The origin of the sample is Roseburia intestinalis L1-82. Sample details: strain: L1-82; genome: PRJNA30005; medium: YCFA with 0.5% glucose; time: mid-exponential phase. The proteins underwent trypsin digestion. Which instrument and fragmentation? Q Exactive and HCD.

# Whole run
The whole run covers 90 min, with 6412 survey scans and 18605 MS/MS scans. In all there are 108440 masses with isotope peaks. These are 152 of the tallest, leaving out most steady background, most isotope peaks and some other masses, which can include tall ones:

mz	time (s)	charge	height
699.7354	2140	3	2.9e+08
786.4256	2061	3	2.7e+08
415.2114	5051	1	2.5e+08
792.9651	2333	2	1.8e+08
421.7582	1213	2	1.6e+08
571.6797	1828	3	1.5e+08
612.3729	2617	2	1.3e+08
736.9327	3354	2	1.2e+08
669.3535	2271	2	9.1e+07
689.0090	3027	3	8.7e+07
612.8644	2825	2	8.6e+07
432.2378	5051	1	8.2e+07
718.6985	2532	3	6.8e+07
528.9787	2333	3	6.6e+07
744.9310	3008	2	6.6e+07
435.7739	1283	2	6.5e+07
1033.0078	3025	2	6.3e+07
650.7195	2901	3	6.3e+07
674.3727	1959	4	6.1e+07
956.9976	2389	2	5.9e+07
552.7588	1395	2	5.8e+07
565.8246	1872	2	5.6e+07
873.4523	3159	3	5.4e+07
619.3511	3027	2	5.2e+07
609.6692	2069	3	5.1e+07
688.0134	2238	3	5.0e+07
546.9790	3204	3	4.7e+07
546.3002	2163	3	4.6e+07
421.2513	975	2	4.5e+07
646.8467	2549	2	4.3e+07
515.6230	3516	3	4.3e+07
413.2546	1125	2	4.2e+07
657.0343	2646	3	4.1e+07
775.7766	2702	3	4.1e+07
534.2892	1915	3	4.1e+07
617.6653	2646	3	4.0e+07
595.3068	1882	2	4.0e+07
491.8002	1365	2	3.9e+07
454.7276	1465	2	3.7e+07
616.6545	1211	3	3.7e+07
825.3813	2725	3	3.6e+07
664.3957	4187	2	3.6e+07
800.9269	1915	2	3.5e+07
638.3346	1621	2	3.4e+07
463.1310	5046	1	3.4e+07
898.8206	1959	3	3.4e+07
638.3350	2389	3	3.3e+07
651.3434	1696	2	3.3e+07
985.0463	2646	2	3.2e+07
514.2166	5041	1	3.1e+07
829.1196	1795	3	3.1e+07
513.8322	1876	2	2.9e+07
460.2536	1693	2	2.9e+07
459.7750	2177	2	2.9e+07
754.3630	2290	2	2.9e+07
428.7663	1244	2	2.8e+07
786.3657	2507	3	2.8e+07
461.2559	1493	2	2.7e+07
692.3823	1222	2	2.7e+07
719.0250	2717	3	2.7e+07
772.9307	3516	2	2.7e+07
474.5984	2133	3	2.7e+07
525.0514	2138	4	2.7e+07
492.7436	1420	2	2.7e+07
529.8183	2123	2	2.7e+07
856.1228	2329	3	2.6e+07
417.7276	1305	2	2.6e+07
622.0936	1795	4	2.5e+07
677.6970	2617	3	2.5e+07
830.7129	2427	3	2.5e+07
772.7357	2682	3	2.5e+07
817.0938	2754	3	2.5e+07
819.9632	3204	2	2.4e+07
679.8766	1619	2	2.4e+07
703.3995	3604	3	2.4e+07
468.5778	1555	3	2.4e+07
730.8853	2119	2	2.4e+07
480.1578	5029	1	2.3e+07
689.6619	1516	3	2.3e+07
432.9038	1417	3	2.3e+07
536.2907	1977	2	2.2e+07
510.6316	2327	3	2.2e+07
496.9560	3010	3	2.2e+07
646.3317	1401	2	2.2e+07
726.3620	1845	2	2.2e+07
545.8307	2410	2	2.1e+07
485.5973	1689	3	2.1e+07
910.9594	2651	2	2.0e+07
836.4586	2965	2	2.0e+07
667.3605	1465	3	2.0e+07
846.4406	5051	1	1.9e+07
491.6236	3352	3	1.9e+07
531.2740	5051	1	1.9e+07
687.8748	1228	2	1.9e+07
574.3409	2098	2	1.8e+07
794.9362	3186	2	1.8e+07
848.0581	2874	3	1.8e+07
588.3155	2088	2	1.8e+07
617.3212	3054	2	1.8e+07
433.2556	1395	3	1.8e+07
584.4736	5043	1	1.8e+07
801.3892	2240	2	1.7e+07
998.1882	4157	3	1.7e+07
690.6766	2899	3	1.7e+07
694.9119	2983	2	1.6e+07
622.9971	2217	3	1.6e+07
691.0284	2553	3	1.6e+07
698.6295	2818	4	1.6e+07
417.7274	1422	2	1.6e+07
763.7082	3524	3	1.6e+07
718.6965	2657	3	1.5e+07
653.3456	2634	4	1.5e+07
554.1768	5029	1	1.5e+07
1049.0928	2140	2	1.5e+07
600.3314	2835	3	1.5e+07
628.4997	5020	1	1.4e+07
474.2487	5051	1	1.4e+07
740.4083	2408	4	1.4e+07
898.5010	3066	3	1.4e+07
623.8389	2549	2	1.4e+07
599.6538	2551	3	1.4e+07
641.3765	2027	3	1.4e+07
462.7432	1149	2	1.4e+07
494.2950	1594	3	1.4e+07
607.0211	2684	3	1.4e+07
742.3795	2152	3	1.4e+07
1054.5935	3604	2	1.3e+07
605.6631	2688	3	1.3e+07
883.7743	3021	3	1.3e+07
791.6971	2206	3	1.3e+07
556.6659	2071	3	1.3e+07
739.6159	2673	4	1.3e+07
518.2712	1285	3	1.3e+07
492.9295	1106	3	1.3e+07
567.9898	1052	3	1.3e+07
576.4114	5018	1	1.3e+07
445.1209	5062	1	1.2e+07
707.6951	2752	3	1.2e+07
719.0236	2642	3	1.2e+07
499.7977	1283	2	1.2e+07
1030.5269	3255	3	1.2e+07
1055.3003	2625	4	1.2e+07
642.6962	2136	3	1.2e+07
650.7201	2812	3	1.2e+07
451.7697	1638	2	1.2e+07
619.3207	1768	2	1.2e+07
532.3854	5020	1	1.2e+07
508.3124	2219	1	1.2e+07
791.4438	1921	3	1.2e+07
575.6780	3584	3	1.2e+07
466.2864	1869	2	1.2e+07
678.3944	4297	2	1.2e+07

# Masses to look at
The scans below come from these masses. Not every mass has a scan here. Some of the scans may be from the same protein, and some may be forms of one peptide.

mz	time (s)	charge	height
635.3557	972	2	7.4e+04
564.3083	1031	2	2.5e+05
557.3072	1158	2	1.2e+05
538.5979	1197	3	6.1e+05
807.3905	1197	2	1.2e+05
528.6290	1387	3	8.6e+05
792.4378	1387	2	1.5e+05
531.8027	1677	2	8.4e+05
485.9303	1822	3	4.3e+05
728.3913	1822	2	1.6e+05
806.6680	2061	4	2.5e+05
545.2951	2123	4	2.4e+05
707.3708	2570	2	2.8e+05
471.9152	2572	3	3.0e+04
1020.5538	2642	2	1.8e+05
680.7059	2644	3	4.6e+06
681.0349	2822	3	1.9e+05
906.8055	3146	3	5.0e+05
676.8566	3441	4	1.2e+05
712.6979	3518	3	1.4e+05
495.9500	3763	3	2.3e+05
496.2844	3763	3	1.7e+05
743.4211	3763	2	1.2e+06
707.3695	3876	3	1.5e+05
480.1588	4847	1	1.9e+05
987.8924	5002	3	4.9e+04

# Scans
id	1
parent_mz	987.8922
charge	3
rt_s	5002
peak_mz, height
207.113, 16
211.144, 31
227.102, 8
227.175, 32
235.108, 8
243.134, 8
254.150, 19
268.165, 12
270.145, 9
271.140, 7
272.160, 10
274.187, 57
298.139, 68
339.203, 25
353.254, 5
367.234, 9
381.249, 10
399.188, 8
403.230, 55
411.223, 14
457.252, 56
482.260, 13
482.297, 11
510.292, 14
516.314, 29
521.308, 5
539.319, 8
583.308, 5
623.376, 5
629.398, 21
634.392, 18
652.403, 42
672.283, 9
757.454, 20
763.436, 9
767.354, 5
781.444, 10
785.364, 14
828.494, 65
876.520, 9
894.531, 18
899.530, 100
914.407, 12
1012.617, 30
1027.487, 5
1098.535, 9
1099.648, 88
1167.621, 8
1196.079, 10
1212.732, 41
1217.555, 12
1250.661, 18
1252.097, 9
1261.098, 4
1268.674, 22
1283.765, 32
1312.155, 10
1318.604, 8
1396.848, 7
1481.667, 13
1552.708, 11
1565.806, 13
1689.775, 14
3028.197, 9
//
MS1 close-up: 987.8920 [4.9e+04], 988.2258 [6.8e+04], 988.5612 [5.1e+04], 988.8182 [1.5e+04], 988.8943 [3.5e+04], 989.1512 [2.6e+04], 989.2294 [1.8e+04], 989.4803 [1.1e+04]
Assignments:
274.19 → y2
403.23 → y3
516.31 → y4
629.40 → y5
757.45 → y6
828.49 → y7
899.53 → y8
1012.62 → y9
1099.65 → y10
1212.73 → y11
1283.77 → y12
1396.85 → y13
272.16 → b3
482.30 → b5
539.32 → b6
652.40 → b7
781.44 → b8
894.53 → b9
1167.62 → b12
1268.67 → b13
1565.81 → b16
254.15 → b3-H2O
521.31 → b6-H2O
634.39 → b7-H2O
763.44 → b8-H2O
876.52 → b9-H2O
1250.66 → b13-H2O
211.14 → int(PI)
227.18 → int(LI)
243.13 → int(IE)
268.17 → int(PIG)
270.15 → int(TAP)
271.14 → int(AAQ)
298.14 → int(PAE)
339.20 → int(APIG)
381.25 → int(PIGI)
399.19 → int(ETPA)
411.22 → int(PAEI)
482.26 → int(PAEIA)
510.29 → int(PIGIE)
623.38 → int(PIGIEI)
First choice: VTAPIGIEIGSETPAEIAISIAAQLIEVR
Chance of being right: 99%
Probable co-eluting peptide: YAPIQSGIMVTIHAYTGDQMTLDGPQR, charge 3, m/z 988.49; its peaks: b2 235.11, y4 457.25, y11 1217.56, y12 1318.60, y13 1481.67, y14 1552.71, y15 1689.78

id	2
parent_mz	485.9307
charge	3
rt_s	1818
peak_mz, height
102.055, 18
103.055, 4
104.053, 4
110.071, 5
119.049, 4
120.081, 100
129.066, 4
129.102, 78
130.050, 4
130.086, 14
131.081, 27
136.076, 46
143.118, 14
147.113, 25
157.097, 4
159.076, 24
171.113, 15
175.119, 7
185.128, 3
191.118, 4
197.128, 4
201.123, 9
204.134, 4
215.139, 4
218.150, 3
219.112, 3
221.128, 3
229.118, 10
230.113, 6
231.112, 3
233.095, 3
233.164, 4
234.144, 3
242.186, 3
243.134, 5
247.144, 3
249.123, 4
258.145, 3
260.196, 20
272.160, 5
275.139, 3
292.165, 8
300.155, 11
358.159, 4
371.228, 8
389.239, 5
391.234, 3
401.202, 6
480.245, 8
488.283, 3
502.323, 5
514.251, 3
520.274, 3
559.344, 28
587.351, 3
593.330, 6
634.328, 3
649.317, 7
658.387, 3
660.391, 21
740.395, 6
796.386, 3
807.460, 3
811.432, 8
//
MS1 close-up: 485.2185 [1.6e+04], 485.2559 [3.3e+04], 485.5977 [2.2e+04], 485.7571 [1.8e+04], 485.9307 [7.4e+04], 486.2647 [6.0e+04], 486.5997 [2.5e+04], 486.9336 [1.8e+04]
Assignments:
147.11 → y1
260.20 → y2
389.24 → y3
502.32 → y4
559.34 → y5
660.39 → y6
807.46 → y7
292.17 → b2
391.23 → b3
520.27 → b4
649.32 → b5
796.39 → b6
129.10 → y1-H2O
130.09 → y1-NH3
242.19 → y2-H2O
371.23 → y3-H2O
275.14 → b2-NH3
131.08 → int(TG-CO)
143.12 → int(GL-CO)
159.08 → int(TG)
171.11 → int(GL)
201.12 → int(VE-CO)
215.14 → int(LE-CO)
221.13 → int(FT-CO)
229.12 → int(VE)
231.11 → int(FT-H2O)
243.13 → int(LE)
249.12 → int(FT)
272.16 → int(TGL)
300.16 → int(GLE)
358.16 → int(VEE)
401.20 → int(TGLE)
102.06 → immonium E
120.08 → immonium F
136.08 → immonium Y
First choice: YKVEEFTGLEIK
Chance of being right: 99%

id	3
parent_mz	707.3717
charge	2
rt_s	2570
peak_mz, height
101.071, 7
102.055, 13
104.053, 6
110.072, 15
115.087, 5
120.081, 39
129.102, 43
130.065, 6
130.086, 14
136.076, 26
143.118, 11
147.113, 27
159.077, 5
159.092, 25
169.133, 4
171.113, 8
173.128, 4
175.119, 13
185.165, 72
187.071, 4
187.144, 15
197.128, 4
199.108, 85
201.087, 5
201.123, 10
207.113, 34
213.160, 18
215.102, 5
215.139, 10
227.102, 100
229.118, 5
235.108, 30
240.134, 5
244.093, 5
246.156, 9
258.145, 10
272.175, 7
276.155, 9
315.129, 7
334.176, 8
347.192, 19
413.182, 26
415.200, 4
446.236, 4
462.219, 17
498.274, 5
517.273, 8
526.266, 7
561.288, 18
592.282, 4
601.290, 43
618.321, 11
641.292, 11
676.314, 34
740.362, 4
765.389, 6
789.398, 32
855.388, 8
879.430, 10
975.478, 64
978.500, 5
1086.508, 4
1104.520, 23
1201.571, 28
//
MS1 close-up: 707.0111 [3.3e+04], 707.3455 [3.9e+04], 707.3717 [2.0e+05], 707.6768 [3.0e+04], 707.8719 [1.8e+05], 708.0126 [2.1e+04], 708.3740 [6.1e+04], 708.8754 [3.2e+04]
Assignments:
147.11 → y1
276.16 → y2
347.19 → y3
462.22 → y4
561.29 → y5
676.31 → y6
789.40 → y7
975.48 → y8
1104.52 → y9
1201.57 → y10
601.29 → y10++
213.16 → b2
129.10 → y1-H2O
130.09 → y1-NH3
258.15 → y2-H2O
1086.51 → y9-H2O
592.28 → y10-H2O++
185.17 → a2
159.08 → int(DA-CO)
169.13 → int(VP-CO)
187.07 → int(DA)
197.13 → int(VP)
199.11 → int(PE-CO)
201.09 → int(AE)
201.12 → int(LD-CO)
215.10 → int(DV)
227.10 → int(PE)
229.12 → int(LD)
413.18 → int(PEW)
415.20 → int(WLD)
526.27 → int(PEWL)
641.29 → int(PEWLD)
740.36 → int(PEWLDV)
102.06 → immonium E
159.09 → immonium W
First choice: LVPEWLDVDAEK
Chance of being right: 99%

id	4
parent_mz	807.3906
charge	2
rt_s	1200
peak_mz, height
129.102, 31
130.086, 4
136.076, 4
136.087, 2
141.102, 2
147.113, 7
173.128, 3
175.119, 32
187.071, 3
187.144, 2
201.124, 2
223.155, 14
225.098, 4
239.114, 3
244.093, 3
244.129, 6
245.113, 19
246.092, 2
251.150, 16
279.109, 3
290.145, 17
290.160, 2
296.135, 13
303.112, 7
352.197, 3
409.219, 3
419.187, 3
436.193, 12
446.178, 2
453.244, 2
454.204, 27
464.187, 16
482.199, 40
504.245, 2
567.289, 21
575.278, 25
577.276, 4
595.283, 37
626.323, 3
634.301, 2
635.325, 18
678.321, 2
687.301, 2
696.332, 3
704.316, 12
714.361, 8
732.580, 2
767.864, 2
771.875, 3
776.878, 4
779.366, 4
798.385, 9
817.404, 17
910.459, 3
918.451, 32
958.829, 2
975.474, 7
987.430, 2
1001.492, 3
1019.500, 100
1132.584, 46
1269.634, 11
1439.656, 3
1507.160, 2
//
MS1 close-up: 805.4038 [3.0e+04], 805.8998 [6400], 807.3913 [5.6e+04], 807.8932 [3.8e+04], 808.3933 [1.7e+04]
Assignments:
175.12 → y1
290.15 → y2
419.19 → y3
575.28 → y5
704.32 → y6
817.40 → y7
918.45 → y8
1019.50 → y9
1132.58 → y10
1269.63 → y11
635.33 → y11++
714.36 → y13++
771.88 → y14++
187.07 → b2
244.09 → b3
482.20 → b5
595.28 → b6
696.33 → b7
910.46 → b9
1439.66 → b14
1001.49 → y9-H2O
626.32 → y11-H2O++
464.19 → b5-H2O
577.28 → b6-H2O
678.32 → b7-H2O
779.37 → b8-H2O
454.20 → a5
567.29 → a6
798.39 → precursor-H2O++
223.16 → int(HI-CO)
239.11 → int(TH)
251.15 → int(HI)
296.14 → int(GTH)
352.20 → int(THI)
409.22 → int(GTHI)
453.24 → int(THIT)
First choice: ADGTHITTLEGVEDR
Chance of being right: 99%

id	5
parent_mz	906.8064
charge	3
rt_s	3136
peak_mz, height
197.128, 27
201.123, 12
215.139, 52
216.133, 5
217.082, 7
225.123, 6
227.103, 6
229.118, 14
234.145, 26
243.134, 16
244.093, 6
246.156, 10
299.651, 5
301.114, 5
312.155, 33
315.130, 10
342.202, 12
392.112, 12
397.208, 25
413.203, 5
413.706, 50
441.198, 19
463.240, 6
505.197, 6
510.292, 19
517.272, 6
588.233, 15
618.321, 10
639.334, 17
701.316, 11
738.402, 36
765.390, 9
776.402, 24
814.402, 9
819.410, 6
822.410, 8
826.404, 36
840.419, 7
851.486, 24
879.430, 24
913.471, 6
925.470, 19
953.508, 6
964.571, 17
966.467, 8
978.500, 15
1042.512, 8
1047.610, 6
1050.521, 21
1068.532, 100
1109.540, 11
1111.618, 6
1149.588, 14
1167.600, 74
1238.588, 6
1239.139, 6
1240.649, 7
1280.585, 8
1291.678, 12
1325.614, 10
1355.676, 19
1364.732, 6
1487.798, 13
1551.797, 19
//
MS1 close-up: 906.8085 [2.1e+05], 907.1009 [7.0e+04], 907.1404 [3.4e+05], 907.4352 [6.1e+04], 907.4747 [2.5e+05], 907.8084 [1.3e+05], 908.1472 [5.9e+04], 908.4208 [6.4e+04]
Assignments:
234.15 → y2
397.21 → y3
510.29 → y4
639.33 → y5
738.40 → y6
851.49 → y7
964.57 → y8
1240.65 → y10
1355.68 → y11
1551.80 → y13
776.40 → y13++
243.13 → b2
840.42 → b7
953.51 → b8
1068.53 → b9
1167.60 → b10
216.13 → y2-H2O
1047.61 → y9-CH4SO
1291.68 → y11-CH4SO
1487.80 → y13-CH4SO
225.12 → b2-H2O
822.41 → b7-H2O
1050.52 → b9-H2O
1149.59 → b10-H2O
215.14 → a2
197.13 → int(VP)
201.12 → int(ID-CO)
229.12 → int(ID)
312.16 → int(DVP)
342.20 → int(IVE)
392.11 → int(DEM[+15.9949])
441.20 → int(PVDE)
505.20 → int(DEM[+15.9949]L)
588.23 → int(PVDEM[+15.9949])
701.32 → int(PVDEM[+15.9949]L)
First choice: ELPSREQIDVPVDEM[+15.9949]LIVELYSK
Chance of being right: 99%

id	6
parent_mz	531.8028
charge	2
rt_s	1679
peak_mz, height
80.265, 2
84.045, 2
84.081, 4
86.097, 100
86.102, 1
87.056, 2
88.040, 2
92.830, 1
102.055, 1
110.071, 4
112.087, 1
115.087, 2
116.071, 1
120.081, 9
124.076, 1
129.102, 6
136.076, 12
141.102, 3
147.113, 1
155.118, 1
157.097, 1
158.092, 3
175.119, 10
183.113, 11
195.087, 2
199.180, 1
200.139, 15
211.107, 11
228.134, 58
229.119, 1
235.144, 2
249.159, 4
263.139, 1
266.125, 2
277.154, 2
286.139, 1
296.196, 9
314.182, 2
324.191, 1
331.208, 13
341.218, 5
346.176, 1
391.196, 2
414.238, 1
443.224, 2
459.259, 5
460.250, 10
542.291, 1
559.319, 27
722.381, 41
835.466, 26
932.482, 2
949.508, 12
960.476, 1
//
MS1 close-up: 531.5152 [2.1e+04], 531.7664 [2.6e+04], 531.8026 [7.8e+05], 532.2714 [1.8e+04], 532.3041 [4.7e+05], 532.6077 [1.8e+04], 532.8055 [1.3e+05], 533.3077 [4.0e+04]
Assignments:
175.12 → y1
331.21 → y3
460.25 → y4
559.32 → y5
722.38 → y6
835.47 → y7
949.51 → y8
228.13 → b2
341.22 → b3
158.09 → y1-NH3
314.18 → y3-NH3
443.22 → y4-NH3
542.29 → y5-NH3
932.48 → y8-NH3
211.11 → b2-NH3
324.19 → b3-NH3
200.14 → a2
129.10 → int(GV-CO)
157.10 → int(GV)
229.12 → int(VE)
235.14 → int(YV-CO)
249.16 → int(IY-CO)
263.14 → int(YV)
277.15 → int(IY)
286.14 → int(VEG)
391.20 → int(NIY)
84.05 → immonium E-H2O
86.10 → immonium L/I
87.06 → immonium N
102.06 → immonium E
112.09 → immonium R-NH3
136.08 → immonium Y
First choice: INIYVEGVR
Chance of being right: 99%

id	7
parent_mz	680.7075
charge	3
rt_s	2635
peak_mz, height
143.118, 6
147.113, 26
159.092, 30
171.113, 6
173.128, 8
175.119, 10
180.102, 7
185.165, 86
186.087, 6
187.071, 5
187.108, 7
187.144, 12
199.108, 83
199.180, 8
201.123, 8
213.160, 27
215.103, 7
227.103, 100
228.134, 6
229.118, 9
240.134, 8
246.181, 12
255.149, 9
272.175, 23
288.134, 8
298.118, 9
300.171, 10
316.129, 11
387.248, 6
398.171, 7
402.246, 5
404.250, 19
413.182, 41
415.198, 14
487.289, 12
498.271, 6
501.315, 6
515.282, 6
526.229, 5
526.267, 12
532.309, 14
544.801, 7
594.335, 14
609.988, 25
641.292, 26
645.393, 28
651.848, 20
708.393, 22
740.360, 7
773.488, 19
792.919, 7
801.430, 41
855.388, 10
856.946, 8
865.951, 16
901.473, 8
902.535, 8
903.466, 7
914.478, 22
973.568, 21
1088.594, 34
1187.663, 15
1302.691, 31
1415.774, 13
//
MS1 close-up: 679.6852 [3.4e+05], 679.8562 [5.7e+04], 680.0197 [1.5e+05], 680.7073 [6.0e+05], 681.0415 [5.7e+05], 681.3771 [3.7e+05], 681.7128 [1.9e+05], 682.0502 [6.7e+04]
Relative to scan 3, the neutral mass is about 626.37 Da heavier. Shared peaks include that scan's b2 and y1. Shifted by that mass: scan 3's y2 to 902.54 (y8 here), y3 to 973.57 (y9 here), y4 to 1088.59 (y10 here), y5 to 1187.66 (y11 here), y6 to 1302.69 (y12 here).
Assignments:
147.11 → y1
246.18 → y2
404.25 → y4
532.31 → y5
645.39 → y6
773.49 → y7
387.25 → y7++
902.54 → y8
973.57 → y9
487.29 → y9++
1088.59 → y10
544.80 → y10++
1187.66 → y11
594.34 → y11++
1302.69 → y12
651.85 → y12++
1415.77 → y13
708.39 → y13++
801.43 → y14++
865.95 → y15++
914.48 → y16++
609.99 → y16+++
213.16 → b2
515.28 → y5-NH3
792.92 → y14-NH3++
856.95 → y15-H2O++
185.17 → a2
173.13 → int(TV-CO)
186.09 → int(QG)
187.07 → int(DA)
187.11 → int(DV-CO)
199.11 → int(PE-CO)
201.12 → int(TV)
215.10 → int(DV)
227.10 → int(PE)
229.12 → int(LD)
272.18 → int(WL-CO)
288.13 → int(EW-CO)
298.12 → int(EW-H2O)
300.17 → int(WL)
316.13 → int(EW)
413.18 → int(PEW)
415.20 → int(WLD)
526.27 → int(PEWL)
641.29 → int(PEWLD)
740.36 → int(PEWLDV)
159.09 → immonium W
First choice: LVPEWLDVDAEKLQGTVK
Chance of being right: 99%

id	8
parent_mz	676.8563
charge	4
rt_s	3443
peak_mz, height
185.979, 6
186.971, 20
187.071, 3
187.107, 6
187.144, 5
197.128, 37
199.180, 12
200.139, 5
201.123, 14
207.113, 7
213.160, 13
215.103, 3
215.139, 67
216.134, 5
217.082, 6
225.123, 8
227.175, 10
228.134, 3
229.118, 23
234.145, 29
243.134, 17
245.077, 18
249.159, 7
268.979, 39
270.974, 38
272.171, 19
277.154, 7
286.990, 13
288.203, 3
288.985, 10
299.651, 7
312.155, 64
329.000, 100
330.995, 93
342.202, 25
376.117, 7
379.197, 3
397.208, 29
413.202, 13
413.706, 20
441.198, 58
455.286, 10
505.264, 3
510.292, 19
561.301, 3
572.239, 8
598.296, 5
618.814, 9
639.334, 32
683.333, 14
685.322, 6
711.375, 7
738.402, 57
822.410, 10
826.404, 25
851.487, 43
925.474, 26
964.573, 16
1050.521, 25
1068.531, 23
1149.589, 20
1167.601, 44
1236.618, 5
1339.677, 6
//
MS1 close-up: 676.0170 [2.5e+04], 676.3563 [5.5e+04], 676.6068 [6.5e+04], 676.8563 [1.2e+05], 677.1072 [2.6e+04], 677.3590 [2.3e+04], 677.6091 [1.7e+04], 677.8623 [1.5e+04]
Assignments:
234.15 → y2
397.21 → y3
510.29 → y4
639.33 → y5
738.40 → y6
851.49 → y7
964.57 → y8
1339.68 → y11
243.13 → b2
1068.53 → b9
1167.60 → b10
216.13 → y2-H2O
379.20 → y3-H2O
225.12 → b2-H2O
822.41 → b7-H2O
1050.52 → b9-H2O
1149.59 → b10-H2O
215.14 → a2
312.16 → int(DVP)
342.20 → int(IVE)
376.12 → int(DEM)
441.20 → int(PVDE)
455.29 → int(LIVE)
505.26 → int(VELY)
572.24 → int(PVDEM)
598.30 → int(PSREQ)
685.32 → int(PVDEML)
711.38 → int(PSREQI)
First choice: ELPSREQIDVPVDEMLIVELYSK via the M+2 peak
Chance of being right: 99%

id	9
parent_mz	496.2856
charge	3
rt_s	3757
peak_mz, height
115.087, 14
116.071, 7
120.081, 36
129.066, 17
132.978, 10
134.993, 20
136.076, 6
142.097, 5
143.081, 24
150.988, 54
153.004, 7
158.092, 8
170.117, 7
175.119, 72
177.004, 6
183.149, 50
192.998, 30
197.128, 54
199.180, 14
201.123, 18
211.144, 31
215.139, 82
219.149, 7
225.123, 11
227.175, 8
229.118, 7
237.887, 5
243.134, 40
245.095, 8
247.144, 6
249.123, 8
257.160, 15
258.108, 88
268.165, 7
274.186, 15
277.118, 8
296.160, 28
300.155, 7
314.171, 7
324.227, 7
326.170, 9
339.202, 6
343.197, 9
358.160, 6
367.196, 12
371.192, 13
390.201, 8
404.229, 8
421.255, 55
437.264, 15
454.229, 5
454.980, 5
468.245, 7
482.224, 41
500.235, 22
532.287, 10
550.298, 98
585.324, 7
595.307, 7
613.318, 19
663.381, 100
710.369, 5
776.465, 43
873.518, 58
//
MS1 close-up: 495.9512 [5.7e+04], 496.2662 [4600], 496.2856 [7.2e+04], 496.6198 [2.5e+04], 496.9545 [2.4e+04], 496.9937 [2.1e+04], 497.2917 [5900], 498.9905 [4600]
Assignments:
175.12 → y1
274.19 → y2
421.26 → y3
550.30 → y4
663.38 → y5
776.47 → y6
873.52 → y7
437.26 → y7++
243.13 → b2
314.17 → b3
500.24 → b5
613.32 → b6
710.37 → b7
158.09 → y1-NH3
257.16 → y2-NH3
404.23 → y3-NH3
532.29 → y4-H2O
225.12 → b2-H2O
296.16 → b3-H2O
367.20 → b4-H2O
482.22 → b5-H2O
595.31 → b6-H2O
215.14 → a2
585.32 → a6
115.09 → int(AA-CO)
143.08 → int(AA)
183.15 → int(LP-CO)
199.18 → int(LL-CO)
201.12 → int(DL-CO)
211.14 → int(LP)
219.15 → int(FV-CO)
227.18 → int(LL)
229.12 → int(DL)
247.14 → int(FV)
249.12 → int(EF-CO)
258.11 → int(AAD)
277.12 → int(EF)
300.16 → int(ADL)
324.23 → int(LPL)
326.17 → int(DLP)
371.19 → int(IAAD)
390.20 → int(LEF)
120.08 → immonium F
First choice: EIAADLPLLEFVR via the M+1 peak
Chance of being right: 99%

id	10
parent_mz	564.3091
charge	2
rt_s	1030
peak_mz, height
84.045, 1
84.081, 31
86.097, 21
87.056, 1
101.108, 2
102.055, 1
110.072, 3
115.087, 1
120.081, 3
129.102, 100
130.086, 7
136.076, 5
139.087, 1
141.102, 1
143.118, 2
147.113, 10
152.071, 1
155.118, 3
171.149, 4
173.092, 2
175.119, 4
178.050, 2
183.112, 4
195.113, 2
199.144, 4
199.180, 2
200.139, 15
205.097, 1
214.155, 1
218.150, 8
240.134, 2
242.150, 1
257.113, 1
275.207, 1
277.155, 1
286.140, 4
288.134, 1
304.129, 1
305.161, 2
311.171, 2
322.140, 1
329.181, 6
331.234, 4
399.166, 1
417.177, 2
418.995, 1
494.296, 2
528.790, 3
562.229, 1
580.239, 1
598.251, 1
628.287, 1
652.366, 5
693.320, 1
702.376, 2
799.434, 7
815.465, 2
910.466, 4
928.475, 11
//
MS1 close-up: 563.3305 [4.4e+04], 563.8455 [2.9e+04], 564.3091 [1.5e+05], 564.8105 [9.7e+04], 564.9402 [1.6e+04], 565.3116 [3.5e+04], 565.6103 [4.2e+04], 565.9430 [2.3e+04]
Assignments:
147.11 → y1
218.15 → y2
331.23 → y3
494.30 → y4
652.37 → y6
799.43 → y7
928.48 → y8
528.79 → y9++
200.14 → b2
329.18 → b3
910.47 → b8
129.10 → y1-H2O
130.09 → y1-NH3
183.11 → b2-NH3
311.17 → b3-H2O
304.13 → int(GTY-H2O)
322.14 → int(GTY)
84.05 → immonium E-H2O
84.08 → immonium K-NH3
86.10 → immonium L/I
101.11 → immonium K
102.06 → immonium E
120.08 → immonium F
136.08 → immonium Y
First choice: AKEFGTYLAK
Chance of being right: 99%

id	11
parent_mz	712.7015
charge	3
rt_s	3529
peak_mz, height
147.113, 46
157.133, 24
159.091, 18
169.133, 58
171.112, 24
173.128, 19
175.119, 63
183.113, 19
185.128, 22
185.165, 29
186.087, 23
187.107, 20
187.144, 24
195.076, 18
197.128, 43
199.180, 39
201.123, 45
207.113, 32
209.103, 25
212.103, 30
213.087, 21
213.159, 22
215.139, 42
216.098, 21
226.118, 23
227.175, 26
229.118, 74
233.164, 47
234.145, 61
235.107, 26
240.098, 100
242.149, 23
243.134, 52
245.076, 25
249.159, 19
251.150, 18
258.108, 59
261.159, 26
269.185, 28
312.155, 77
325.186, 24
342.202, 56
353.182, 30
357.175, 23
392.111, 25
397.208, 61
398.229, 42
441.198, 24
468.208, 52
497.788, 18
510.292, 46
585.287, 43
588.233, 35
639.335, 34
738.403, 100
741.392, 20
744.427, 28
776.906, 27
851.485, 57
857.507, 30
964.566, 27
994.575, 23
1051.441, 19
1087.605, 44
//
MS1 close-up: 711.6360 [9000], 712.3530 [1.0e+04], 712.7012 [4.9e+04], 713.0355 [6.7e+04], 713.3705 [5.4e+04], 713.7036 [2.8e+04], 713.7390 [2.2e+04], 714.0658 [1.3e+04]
Relative to scan 5, this peptide measures about 582.31 Da lighter. Recurring here: scan 5's y2, y3, y4, y5, y6, y7 and y8. Shifted by that mass: scan 5's b7 to 258.11 (b2 here), b10 to 585.29 (b5 here).
Assignments:
147.11 → y1
234.15 → y2
397.21 → y3
510.29 → y4
639.34 → y5
738.40 → y6
851.49 → y7
964.57 → y8
258.11 → b2
585.29 → b5
240.10 → b2-H2O
353.18 → b3-H2O
468.21 → b4-H2O
312.16 → int(DVP)
342.20 → int(IVE)
357.18 → int(QID)
392.11 → int(DEM[+15.9949])
441.20 → int(PVDE)
588.23 → int(PVDEM[+15.9949])
First choice: EQIDVPVDEM[+15.9949]LIVELYSK
Chance of being right: 99%

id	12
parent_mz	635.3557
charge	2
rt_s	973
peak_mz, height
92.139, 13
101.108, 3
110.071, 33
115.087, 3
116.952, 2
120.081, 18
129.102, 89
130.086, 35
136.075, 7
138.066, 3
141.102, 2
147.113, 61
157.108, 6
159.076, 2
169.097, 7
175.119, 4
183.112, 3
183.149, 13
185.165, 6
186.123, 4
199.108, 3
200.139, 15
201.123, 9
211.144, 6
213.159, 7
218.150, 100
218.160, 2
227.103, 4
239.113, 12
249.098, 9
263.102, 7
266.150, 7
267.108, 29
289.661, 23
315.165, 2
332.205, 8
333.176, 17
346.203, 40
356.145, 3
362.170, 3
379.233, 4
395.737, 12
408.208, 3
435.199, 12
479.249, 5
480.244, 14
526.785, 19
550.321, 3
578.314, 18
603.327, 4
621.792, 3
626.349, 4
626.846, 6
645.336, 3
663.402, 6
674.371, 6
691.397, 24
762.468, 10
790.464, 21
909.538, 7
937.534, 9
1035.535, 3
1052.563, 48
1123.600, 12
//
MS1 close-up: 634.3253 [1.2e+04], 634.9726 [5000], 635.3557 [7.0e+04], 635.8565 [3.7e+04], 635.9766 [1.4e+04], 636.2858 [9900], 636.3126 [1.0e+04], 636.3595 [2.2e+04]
Assignments:
147.11 → y1
218.15 → y2
333.18 → y3
480.24 → y4
408.21 → b3
479.25 → b4
578.31 → b5
289.66 → b5++
691.40 → b6
346.20 → b6++
790.46 → b7
395.74 → b7++
937.53 → b8
1052.56 → b9
526.79 → b9++
1123.60 → b10
129.10 → y1-H2O
130.09 → y1-NH3
200.14 → y2-H2O
201.12 → y2-NH3
315.17 → y3-H2O
674.37 → b6-NH3
1035.54 → b9-NH3
550.32 → a5
663.40 → a6
762.47 → a7
909.54 → a8
626.35 → precursor-H2O++
626.85 → precursor-NH3++
185.17 → int(VI-CO)
213.16 → int(VI)
263.10 → int(FD)
362.17 → int(VFD)
101.11 → immonium K
110.07 → immonium H
120.08 → immonium F
First choice: RNHAVIVFDAK
Chance of being right: 99%

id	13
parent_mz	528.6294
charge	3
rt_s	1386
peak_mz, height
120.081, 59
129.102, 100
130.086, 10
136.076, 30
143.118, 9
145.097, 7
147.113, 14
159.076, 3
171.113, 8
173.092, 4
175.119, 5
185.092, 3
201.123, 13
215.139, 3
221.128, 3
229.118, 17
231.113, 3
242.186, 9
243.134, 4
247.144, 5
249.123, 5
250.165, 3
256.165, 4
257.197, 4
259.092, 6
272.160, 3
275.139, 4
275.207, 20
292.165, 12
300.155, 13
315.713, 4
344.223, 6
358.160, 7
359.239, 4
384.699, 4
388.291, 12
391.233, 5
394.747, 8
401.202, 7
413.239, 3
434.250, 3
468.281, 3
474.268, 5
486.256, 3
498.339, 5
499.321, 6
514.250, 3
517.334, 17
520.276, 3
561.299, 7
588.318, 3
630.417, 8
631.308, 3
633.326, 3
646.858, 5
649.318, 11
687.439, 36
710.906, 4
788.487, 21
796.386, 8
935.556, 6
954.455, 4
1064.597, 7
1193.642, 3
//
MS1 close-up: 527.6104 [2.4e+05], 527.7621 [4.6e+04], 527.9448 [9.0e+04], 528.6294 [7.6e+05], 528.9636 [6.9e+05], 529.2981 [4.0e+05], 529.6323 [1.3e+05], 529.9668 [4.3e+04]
Against scan 2, this peptide measures about 128.10 Da heavier. Recurring here: that scan's b2, b3, b4, b5, b6 and y1. Shifted by that mass: scan 2's y2 to 388.29 (y3 here), y3 to 517.33 (y4 here), y4 to 630.42 (y5 here), y5 to 687.44 (y6 here), y6 to 788.49 (y7 here).
Assignments:
147.11 → y1
275.21 → y2
388.29 → y3
517.33 → y4
630.42 → y5
315.71 → y5++
687.44 → y6
344.22 → y6++
788.49 → y7
394.75 → y7++
935.56 → y8
468.28 → y8++
1064.60 → y9
1193.64 → y10
646.86 → y11++
710.91 → y12++
292.17 → b2
391.23 → b3
520.28 → b4
649.32 → b5
796.39 → b6
954.46 → b8
129.10 → y1-H2O
130.09 → y1-NH3
257.20 → y2-H2O
499.32 → y4-H2O
250.17 → y4-H2O++
588.32 → y10-H2O++
275.14 → b2-NH3
631.31 → b5-H2O
143.12 → int(GL-CO)
159.08 → int(TG)
171.11 → int(GL)
201.12 → int(VE-CO)
215.14 → int(LE-CO)
221.13 → int(FT-CO)
229.12 → int(VE)
231.11 → int(FT-H2O)
242.19 → int(IK)
243.13 → int(LE)
249.12 → int(FT)
259.09 → int(EE)
272.16 → int(TGL)
300.16 → int(GLE)
358.16 → int(VEE)
401.20 → int(TGLE)
413.24 → int(GLEI)
486.26 → int(KVEE)
120.08 → immonium F
136.08 → immonium Y
First choice: YKVEEFTGLEIKK
Chance of being right: 99%

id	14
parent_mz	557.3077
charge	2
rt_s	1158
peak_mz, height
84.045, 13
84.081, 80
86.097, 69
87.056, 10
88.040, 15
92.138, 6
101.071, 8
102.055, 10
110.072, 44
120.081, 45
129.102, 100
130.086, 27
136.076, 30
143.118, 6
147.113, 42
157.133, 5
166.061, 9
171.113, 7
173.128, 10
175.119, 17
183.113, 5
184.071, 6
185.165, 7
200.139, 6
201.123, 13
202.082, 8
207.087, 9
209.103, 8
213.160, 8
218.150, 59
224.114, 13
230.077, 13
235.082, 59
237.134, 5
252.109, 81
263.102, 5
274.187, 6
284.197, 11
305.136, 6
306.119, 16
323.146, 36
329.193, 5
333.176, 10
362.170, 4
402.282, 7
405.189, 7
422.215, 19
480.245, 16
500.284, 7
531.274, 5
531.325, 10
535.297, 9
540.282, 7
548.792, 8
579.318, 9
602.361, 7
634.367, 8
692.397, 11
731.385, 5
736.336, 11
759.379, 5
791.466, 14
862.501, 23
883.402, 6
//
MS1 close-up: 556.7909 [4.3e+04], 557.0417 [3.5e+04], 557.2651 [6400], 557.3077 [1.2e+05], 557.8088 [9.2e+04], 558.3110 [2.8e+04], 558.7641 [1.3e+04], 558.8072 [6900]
Against scan 12, this peptide measures about 156.10 Da lighter. Shared peaks include scan 12's y1, y2, y3 and y4. Shifted by that mass: that scan's b3 to 252.11 (b2 here), b4 to 323.15 (b3 here), b5 to 422.22 (b4 here), b6 to 535.30 (b5 here), b7 to 634.37 (b6 here).
Assignments:
147.11 → y1
218.15 → y2
333.18 → y3
480.25 → y4
579.32 → y5
692.40 → y6
791.47 → y7
862.50 → y8
500.28 → y9++
252.11 → b2
323.15 → b3
422.22 → b4
535.30 → b5
634.37 → b6
129.10 → y1-H2O
130.09 → y1-NH3
200.14 → y2-H2O
201.12 → y2-NH3
235.08 → b2-NH3
305.14 → b3-H2O
306.12 → b3-NH3
405.19 → b4-NH3
87.06 → a1
224.11 → a2
548.79 → precursor-NH3++
143.12 → int(AV-CO)
171.11 → int(AV)
185.17 → int(VI-CO)
209.10 → int(HA)
213.16 → int(VI)
263.10 → int(FD)
284.20 → int(AVI)
362.17 → int(VFD)
84.08 → immonium K-NH3
86.10 → immonium L/I
88.04 → immonium D
110.07 → immonium H
120.08 → immonium F
First choice: NHAVIVFDAK
Chance of being right: 99%

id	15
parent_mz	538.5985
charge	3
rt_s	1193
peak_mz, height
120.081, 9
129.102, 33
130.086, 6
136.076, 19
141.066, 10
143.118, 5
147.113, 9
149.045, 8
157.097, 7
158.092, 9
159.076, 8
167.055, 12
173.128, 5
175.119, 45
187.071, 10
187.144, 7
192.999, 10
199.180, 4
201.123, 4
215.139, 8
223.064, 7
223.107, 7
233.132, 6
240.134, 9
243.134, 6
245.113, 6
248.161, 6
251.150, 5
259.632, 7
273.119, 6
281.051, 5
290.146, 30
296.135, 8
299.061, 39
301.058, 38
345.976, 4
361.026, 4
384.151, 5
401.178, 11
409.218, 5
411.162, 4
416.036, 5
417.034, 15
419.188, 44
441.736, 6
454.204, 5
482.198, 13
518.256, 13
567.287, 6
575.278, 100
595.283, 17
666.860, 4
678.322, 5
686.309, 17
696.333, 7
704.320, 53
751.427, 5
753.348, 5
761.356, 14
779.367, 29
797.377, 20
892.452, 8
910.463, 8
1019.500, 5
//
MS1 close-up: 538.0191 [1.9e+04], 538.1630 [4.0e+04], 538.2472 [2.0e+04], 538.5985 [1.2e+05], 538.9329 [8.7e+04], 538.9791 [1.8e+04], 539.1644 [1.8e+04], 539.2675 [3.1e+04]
The same neutral mass as scan 4, in a different charge state and at about the same time. Shared peaks include that scan's b7, b9, y1, y2, y3, y5, y6 and y9.
Assignments:
175.12 → y1
290.15 → y2
419.19 → y3
518.26 → y4
259.63 → y4++
575.28 → y5
704.32 → y6
1019.50 → y9
187.07 → b2
482.20 → b5
595.28 → b6
696.33 → b7
797.38 → b8
910.46 → b9
158.09 → y1-NH3
273.12 → y2-NH3
401.18 → y3-H2O
686.31 → y6-H2O
678.32 → b7-H2O
779.37 → b8-H2O
892.45 → b9-H2O
159.08 → a2
454.20 → a5
567.29 → a6
129.10 → int(GV-CO)
157.10 → int(GV)
187.14 → int(IT-CO)
215.14 → int(IT)
243.13 → int(LE)
251.15 → int(HI)
296.14 → int(GTH)
409.22 → int(GTHI)
411.16 → int(DGTH)
First choice: ADGTHITTLEGVEDR
Chance of being right: 99%

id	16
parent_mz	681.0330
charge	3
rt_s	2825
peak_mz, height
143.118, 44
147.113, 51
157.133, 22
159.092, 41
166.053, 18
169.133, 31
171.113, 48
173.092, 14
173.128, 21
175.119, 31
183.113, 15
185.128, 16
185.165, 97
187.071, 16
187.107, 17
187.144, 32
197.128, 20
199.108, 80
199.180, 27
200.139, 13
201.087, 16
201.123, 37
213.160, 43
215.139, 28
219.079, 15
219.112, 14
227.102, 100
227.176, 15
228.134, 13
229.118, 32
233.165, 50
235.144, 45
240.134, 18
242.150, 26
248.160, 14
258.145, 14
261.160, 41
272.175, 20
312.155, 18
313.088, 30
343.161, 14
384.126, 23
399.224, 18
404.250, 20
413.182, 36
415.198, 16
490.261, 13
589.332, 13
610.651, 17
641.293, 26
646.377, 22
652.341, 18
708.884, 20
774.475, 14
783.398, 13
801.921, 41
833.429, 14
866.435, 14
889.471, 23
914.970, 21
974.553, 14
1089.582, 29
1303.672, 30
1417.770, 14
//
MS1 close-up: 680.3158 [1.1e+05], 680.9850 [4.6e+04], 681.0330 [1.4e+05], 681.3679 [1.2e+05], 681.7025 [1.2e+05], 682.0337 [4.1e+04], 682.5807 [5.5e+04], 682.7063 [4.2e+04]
Compared with scan 7, this peptide measures about 0.98 Da heavier. Recurring here: that scan's b2, y1 and y4. Moved by the same mass: scan 7's y6 to 646.38, y7 to 774.48, y9 to 974.55, y10 to 1089.58, y12 to 1303.67.
Assignments:
147.11 → y1
404.25 → y4
646.38 → y6
774.48 → y7
974.55 → y9
1089.58 → y10
1303.67 → y12
652.34 → y12++
708.88 → y13++
801.92 → y14++
866.44 → y15++
914.97 → y16++
213.16 → b2
258.15 → y5-H2O++
185.17 → a2
413.18 → int(PEW)
415.20 → int(WLD)
641.29 → int(PEWLD)
159.09 → immonium W
First choice: LVPEWLDVDAEKLQ[+0.9840]GTVK
Chance of being right: 98%

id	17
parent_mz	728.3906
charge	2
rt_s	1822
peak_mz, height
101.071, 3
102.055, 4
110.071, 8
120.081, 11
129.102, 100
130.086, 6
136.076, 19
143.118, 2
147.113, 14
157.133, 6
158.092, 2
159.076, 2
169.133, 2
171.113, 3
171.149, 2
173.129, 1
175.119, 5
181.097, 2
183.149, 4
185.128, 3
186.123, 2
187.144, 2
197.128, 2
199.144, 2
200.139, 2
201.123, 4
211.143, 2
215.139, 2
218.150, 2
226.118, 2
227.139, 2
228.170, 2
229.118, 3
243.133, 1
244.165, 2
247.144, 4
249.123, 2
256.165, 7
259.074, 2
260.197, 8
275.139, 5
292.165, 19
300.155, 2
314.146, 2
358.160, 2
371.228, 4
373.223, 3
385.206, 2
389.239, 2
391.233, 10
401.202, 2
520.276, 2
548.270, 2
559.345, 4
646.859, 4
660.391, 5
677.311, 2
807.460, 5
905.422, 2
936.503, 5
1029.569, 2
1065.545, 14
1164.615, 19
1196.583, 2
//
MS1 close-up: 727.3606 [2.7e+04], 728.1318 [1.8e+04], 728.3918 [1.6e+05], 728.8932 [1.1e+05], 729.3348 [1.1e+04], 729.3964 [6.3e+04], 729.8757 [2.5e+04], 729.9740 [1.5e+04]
The same neutral mass as scan 2, in a different charge state and at about the same time. The peaks in common include scan 2's b3, b4, y1, y2, y3, y5, y6 and y7.
Assignments:
147.11 → y1
260.20 → y2
389.24 → y3
559.35 → y5
660.39 → y6
807.46 → y7
936.50 → y8
1065.55 → y9
1164.62 → y10
646.86 → y11++
292.17 → b2
391.23 → b3
520.28 → b4
1196.58 → b10
129.10 → y1-H2O
130.09 → y1-NH3
371.23 → y3-H2O
275.14 → b2-NH3
373.22 → b3-H2O
143.12 → int(GL-CO)
159.08 → int(TG)
171.11 → int(GL)
201.12 → int(VE-CO)
215.14 → int(LE-CO)
228.17 → int(KV)
229.12 → int(VE)
243.13 → int(LE)
249.12 → int(FT)
300.16 → int(GLE)
358.16 → int(VEE)
401.20 → int(TGLE)
102.06 → immonium E
120.08 → immonium F
136.08 → immonium Y
First choice: YKVEEFTGLEIK
Chance of being right: 99%

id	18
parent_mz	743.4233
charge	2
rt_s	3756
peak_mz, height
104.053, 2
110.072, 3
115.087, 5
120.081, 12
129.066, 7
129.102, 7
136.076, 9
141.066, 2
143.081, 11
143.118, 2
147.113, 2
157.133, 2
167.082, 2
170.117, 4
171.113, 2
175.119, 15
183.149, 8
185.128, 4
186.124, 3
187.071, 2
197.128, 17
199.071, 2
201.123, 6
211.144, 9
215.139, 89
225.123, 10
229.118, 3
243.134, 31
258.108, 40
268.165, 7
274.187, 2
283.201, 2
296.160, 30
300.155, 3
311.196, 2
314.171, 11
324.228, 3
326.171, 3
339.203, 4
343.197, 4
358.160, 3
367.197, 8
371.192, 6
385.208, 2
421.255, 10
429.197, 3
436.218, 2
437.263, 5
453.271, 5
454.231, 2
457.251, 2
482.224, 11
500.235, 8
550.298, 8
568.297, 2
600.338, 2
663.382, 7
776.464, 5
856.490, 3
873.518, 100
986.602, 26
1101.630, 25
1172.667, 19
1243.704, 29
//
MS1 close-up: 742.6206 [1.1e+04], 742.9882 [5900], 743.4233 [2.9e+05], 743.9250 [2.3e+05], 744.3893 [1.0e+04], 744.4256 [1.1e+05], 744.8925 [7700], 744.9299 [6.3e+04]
Assignments:
175.12 → y1
274.19 → y2
421.26 → y3
550.30 → y4
663.38 → y5
776.46 → y6
873.52 → y7
437.26 → y7++
986.60 → y8
1101.63 → y9
1172.67 → y10
1243.70 → y11
243.13 → b2
314.17 → b3
385.21 → b4
500.24 → b5
856.49 → y7-NH3
225.12 → b2-H2O
296.16 → b3-H2O
367.20 → b4-H2O
482.22 → b5-H2O
215.14 → a2
115.09 → int(AA-CO)
143.08 → int(AA)
157.13 → int(IA-CO)
183.15 → int(LP-CO)
185.13 → int(IA)
187.07 → int(AD)
201.12 → int(DL-CO)
211.14 → int(LP)
229.12 → int(DL)
258.11 → int(AAD)
300.16 → int(ADL)
324.23 → int(LPL)
326.17 → int(DLP)
371.19 → int(IAAD)
453.27 → int(PLLE)
600.34 → int(PLLEF)
120.08 → immonium F
First choice: EIAADLPLLEFVR
Chance of being right: 99%

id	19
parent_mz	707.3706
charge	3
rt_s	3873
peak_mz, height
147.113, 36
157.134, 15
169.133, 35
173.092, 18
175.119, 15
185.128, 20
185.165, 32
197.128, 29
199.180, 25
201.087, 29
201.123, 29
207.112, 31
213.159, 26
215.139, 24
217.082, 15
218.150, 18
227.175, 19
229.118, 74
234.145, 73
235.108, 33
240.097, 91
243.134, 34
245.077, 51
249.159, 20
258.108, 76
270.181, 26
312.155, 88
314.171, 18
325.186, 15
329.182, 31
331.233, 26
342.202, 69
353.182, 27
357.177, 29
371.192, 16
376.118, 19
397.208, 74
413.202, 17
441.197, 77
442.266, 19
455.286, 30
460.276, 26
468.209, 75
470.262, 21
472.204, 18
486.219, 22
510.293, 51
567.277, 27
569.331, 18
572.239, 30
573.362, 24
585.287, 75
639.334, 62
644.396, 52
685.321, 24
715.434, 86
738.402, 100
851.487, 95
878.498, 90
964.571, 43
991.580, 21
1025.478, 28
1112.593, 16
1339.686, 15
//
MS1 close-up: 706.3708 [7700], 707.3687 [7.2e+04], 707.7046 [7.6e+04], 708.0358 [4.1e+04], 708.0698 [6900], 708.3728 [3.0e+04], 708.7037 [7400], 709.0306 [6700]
Against scan 11, the neutral mass is about 15.99 Da lighter. Shared peaks include that scan's y1, y2, y3, y4, y5, y6, y7 and y8.
Assignments:
147.11 → y1
234.15 → y2
397.21 → y3
510.29 → y4
639.33 → y5
738.40 → y6
851.49 → y7
964.57 → y8
1339.69 → y11
258.11 → b2
371.19 → b3
486.22 → b4
585.29 → b5
1025.48 → b9
240.10 → b2-H2O
353.18 → b3-H2O
468.21 → b4-H2O
567.28 → b5-H2O
312.16 → int(DVP)
342.20 → int(IVE)
357.18 → int(QID)
376.12 → int(DEM)
441.20 → int(PVDE)
455.29 → int(LIVE)
572.24 → int(PVDEM)
685.32 → int(PVDEML)
First choice: EQIDVPVDEMLIVELYSK
Chance of being right: 99%

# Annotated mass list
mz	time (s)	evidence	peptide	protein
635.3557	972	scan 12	RNHAVIVFDAK	FHA domain-containing protein (C7GEE4)
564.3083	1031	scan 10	AKEFGTYLAK	cutS
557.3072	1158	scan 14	NHAVIVFDAK	FHA domain-containing protein (C7GEE4)
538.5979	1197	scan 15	ADGTHITTLEGVEDR	cutS
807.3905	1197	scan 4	ADGTHITTLEGVEDR	cutS
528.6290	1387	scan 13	YKVEEFTGLEIKK	Asp23/Gls24 family envelope stress response protein (C7G7M5)
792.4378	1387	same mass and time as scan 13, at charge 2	YKVEEFTGLEIKK	Asp23/Gls24 family envelope stress response protein (C7G7M5)
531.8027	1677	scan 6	INIYVEGVR	Asp23/Gls24 family envelope stress response protein (C7G7M5)
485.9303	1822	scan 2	YKVEEFTGLEIK	Asp23/Gls24 family envelope stress response protein (C7G7M5)
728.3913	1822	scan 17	YKVEEFTGLEIK	Asp23/Gls24 family envelope stress response protein (C7G7M5)
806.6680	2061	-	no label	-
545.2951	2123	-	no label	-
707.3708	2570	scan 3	LVPEWLDVDAEK	rpsD
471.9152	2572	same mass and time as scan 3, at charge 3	LVPEWLDVDAEK	rpsD
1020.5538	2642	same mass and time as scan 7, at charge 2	LVPEWLDVDAEKLQGTVK	rpsD
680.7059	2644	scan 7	LVPEWLDVDAEKLQGTVK	rpsD
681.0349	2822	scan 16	LVPEWLDVDAEKLQ[+0.9840]GTVK	rpsD
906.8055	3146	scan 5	ELPSREQIDVPVDEM[+15.9949]LIVELYSK	rpsD
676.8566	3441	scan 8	ELPSREQIDVPVDEMLIVELYSK via the M+2 peak	rpsD
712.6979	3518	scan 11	EQIDVPVDEM[+15.9949]LIVELYSK	rpsD
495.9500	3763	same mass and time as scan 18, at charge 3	EIAADLPLLEFVR	cutS
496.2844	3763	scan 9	EIAADLPLLEFVR via the M+1 peak	cutS
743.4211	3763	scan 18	EIAADLPLLEFVR	cutS
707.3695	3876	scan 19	EQIDVPVDEMLIVELYSK	rpsD
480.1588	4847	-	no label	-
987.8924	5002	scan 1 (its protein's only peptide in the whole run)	VTAPIGIEIGSETPAEIAISIAAQLIEVR	pucA (rests on one peptide)

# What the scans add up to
- Scans 2, 6, 13 and 17: 3 peptides of Asp23/Gls24 family envelope stress response protein (ROSINTL182_05899, C7G7M5). These scans cover residues 104-125 of its 128 residues.
- Scans 3, 5, 7, 8, 11, 16 and 19: 4 peptides of Small ribosomal subunit protein uS4 (rpsD, C7GCX6). These scans cover residues 157-197 of its 197 residues.
- Scans 4, 9, 10, 15 and 18: 3 peptides of 2Fe-2S iron-sulfur cluster-binding domain protein (cutS, C7GE77). These scans cover residues 15-27 and 65-89 of its 154 residues.
- Scans 12 and 14: 2 peptides of FHA domain-containing protein (RIL182_02782, C7GEE4). These scans cover residues 101-111 of its 168 residues.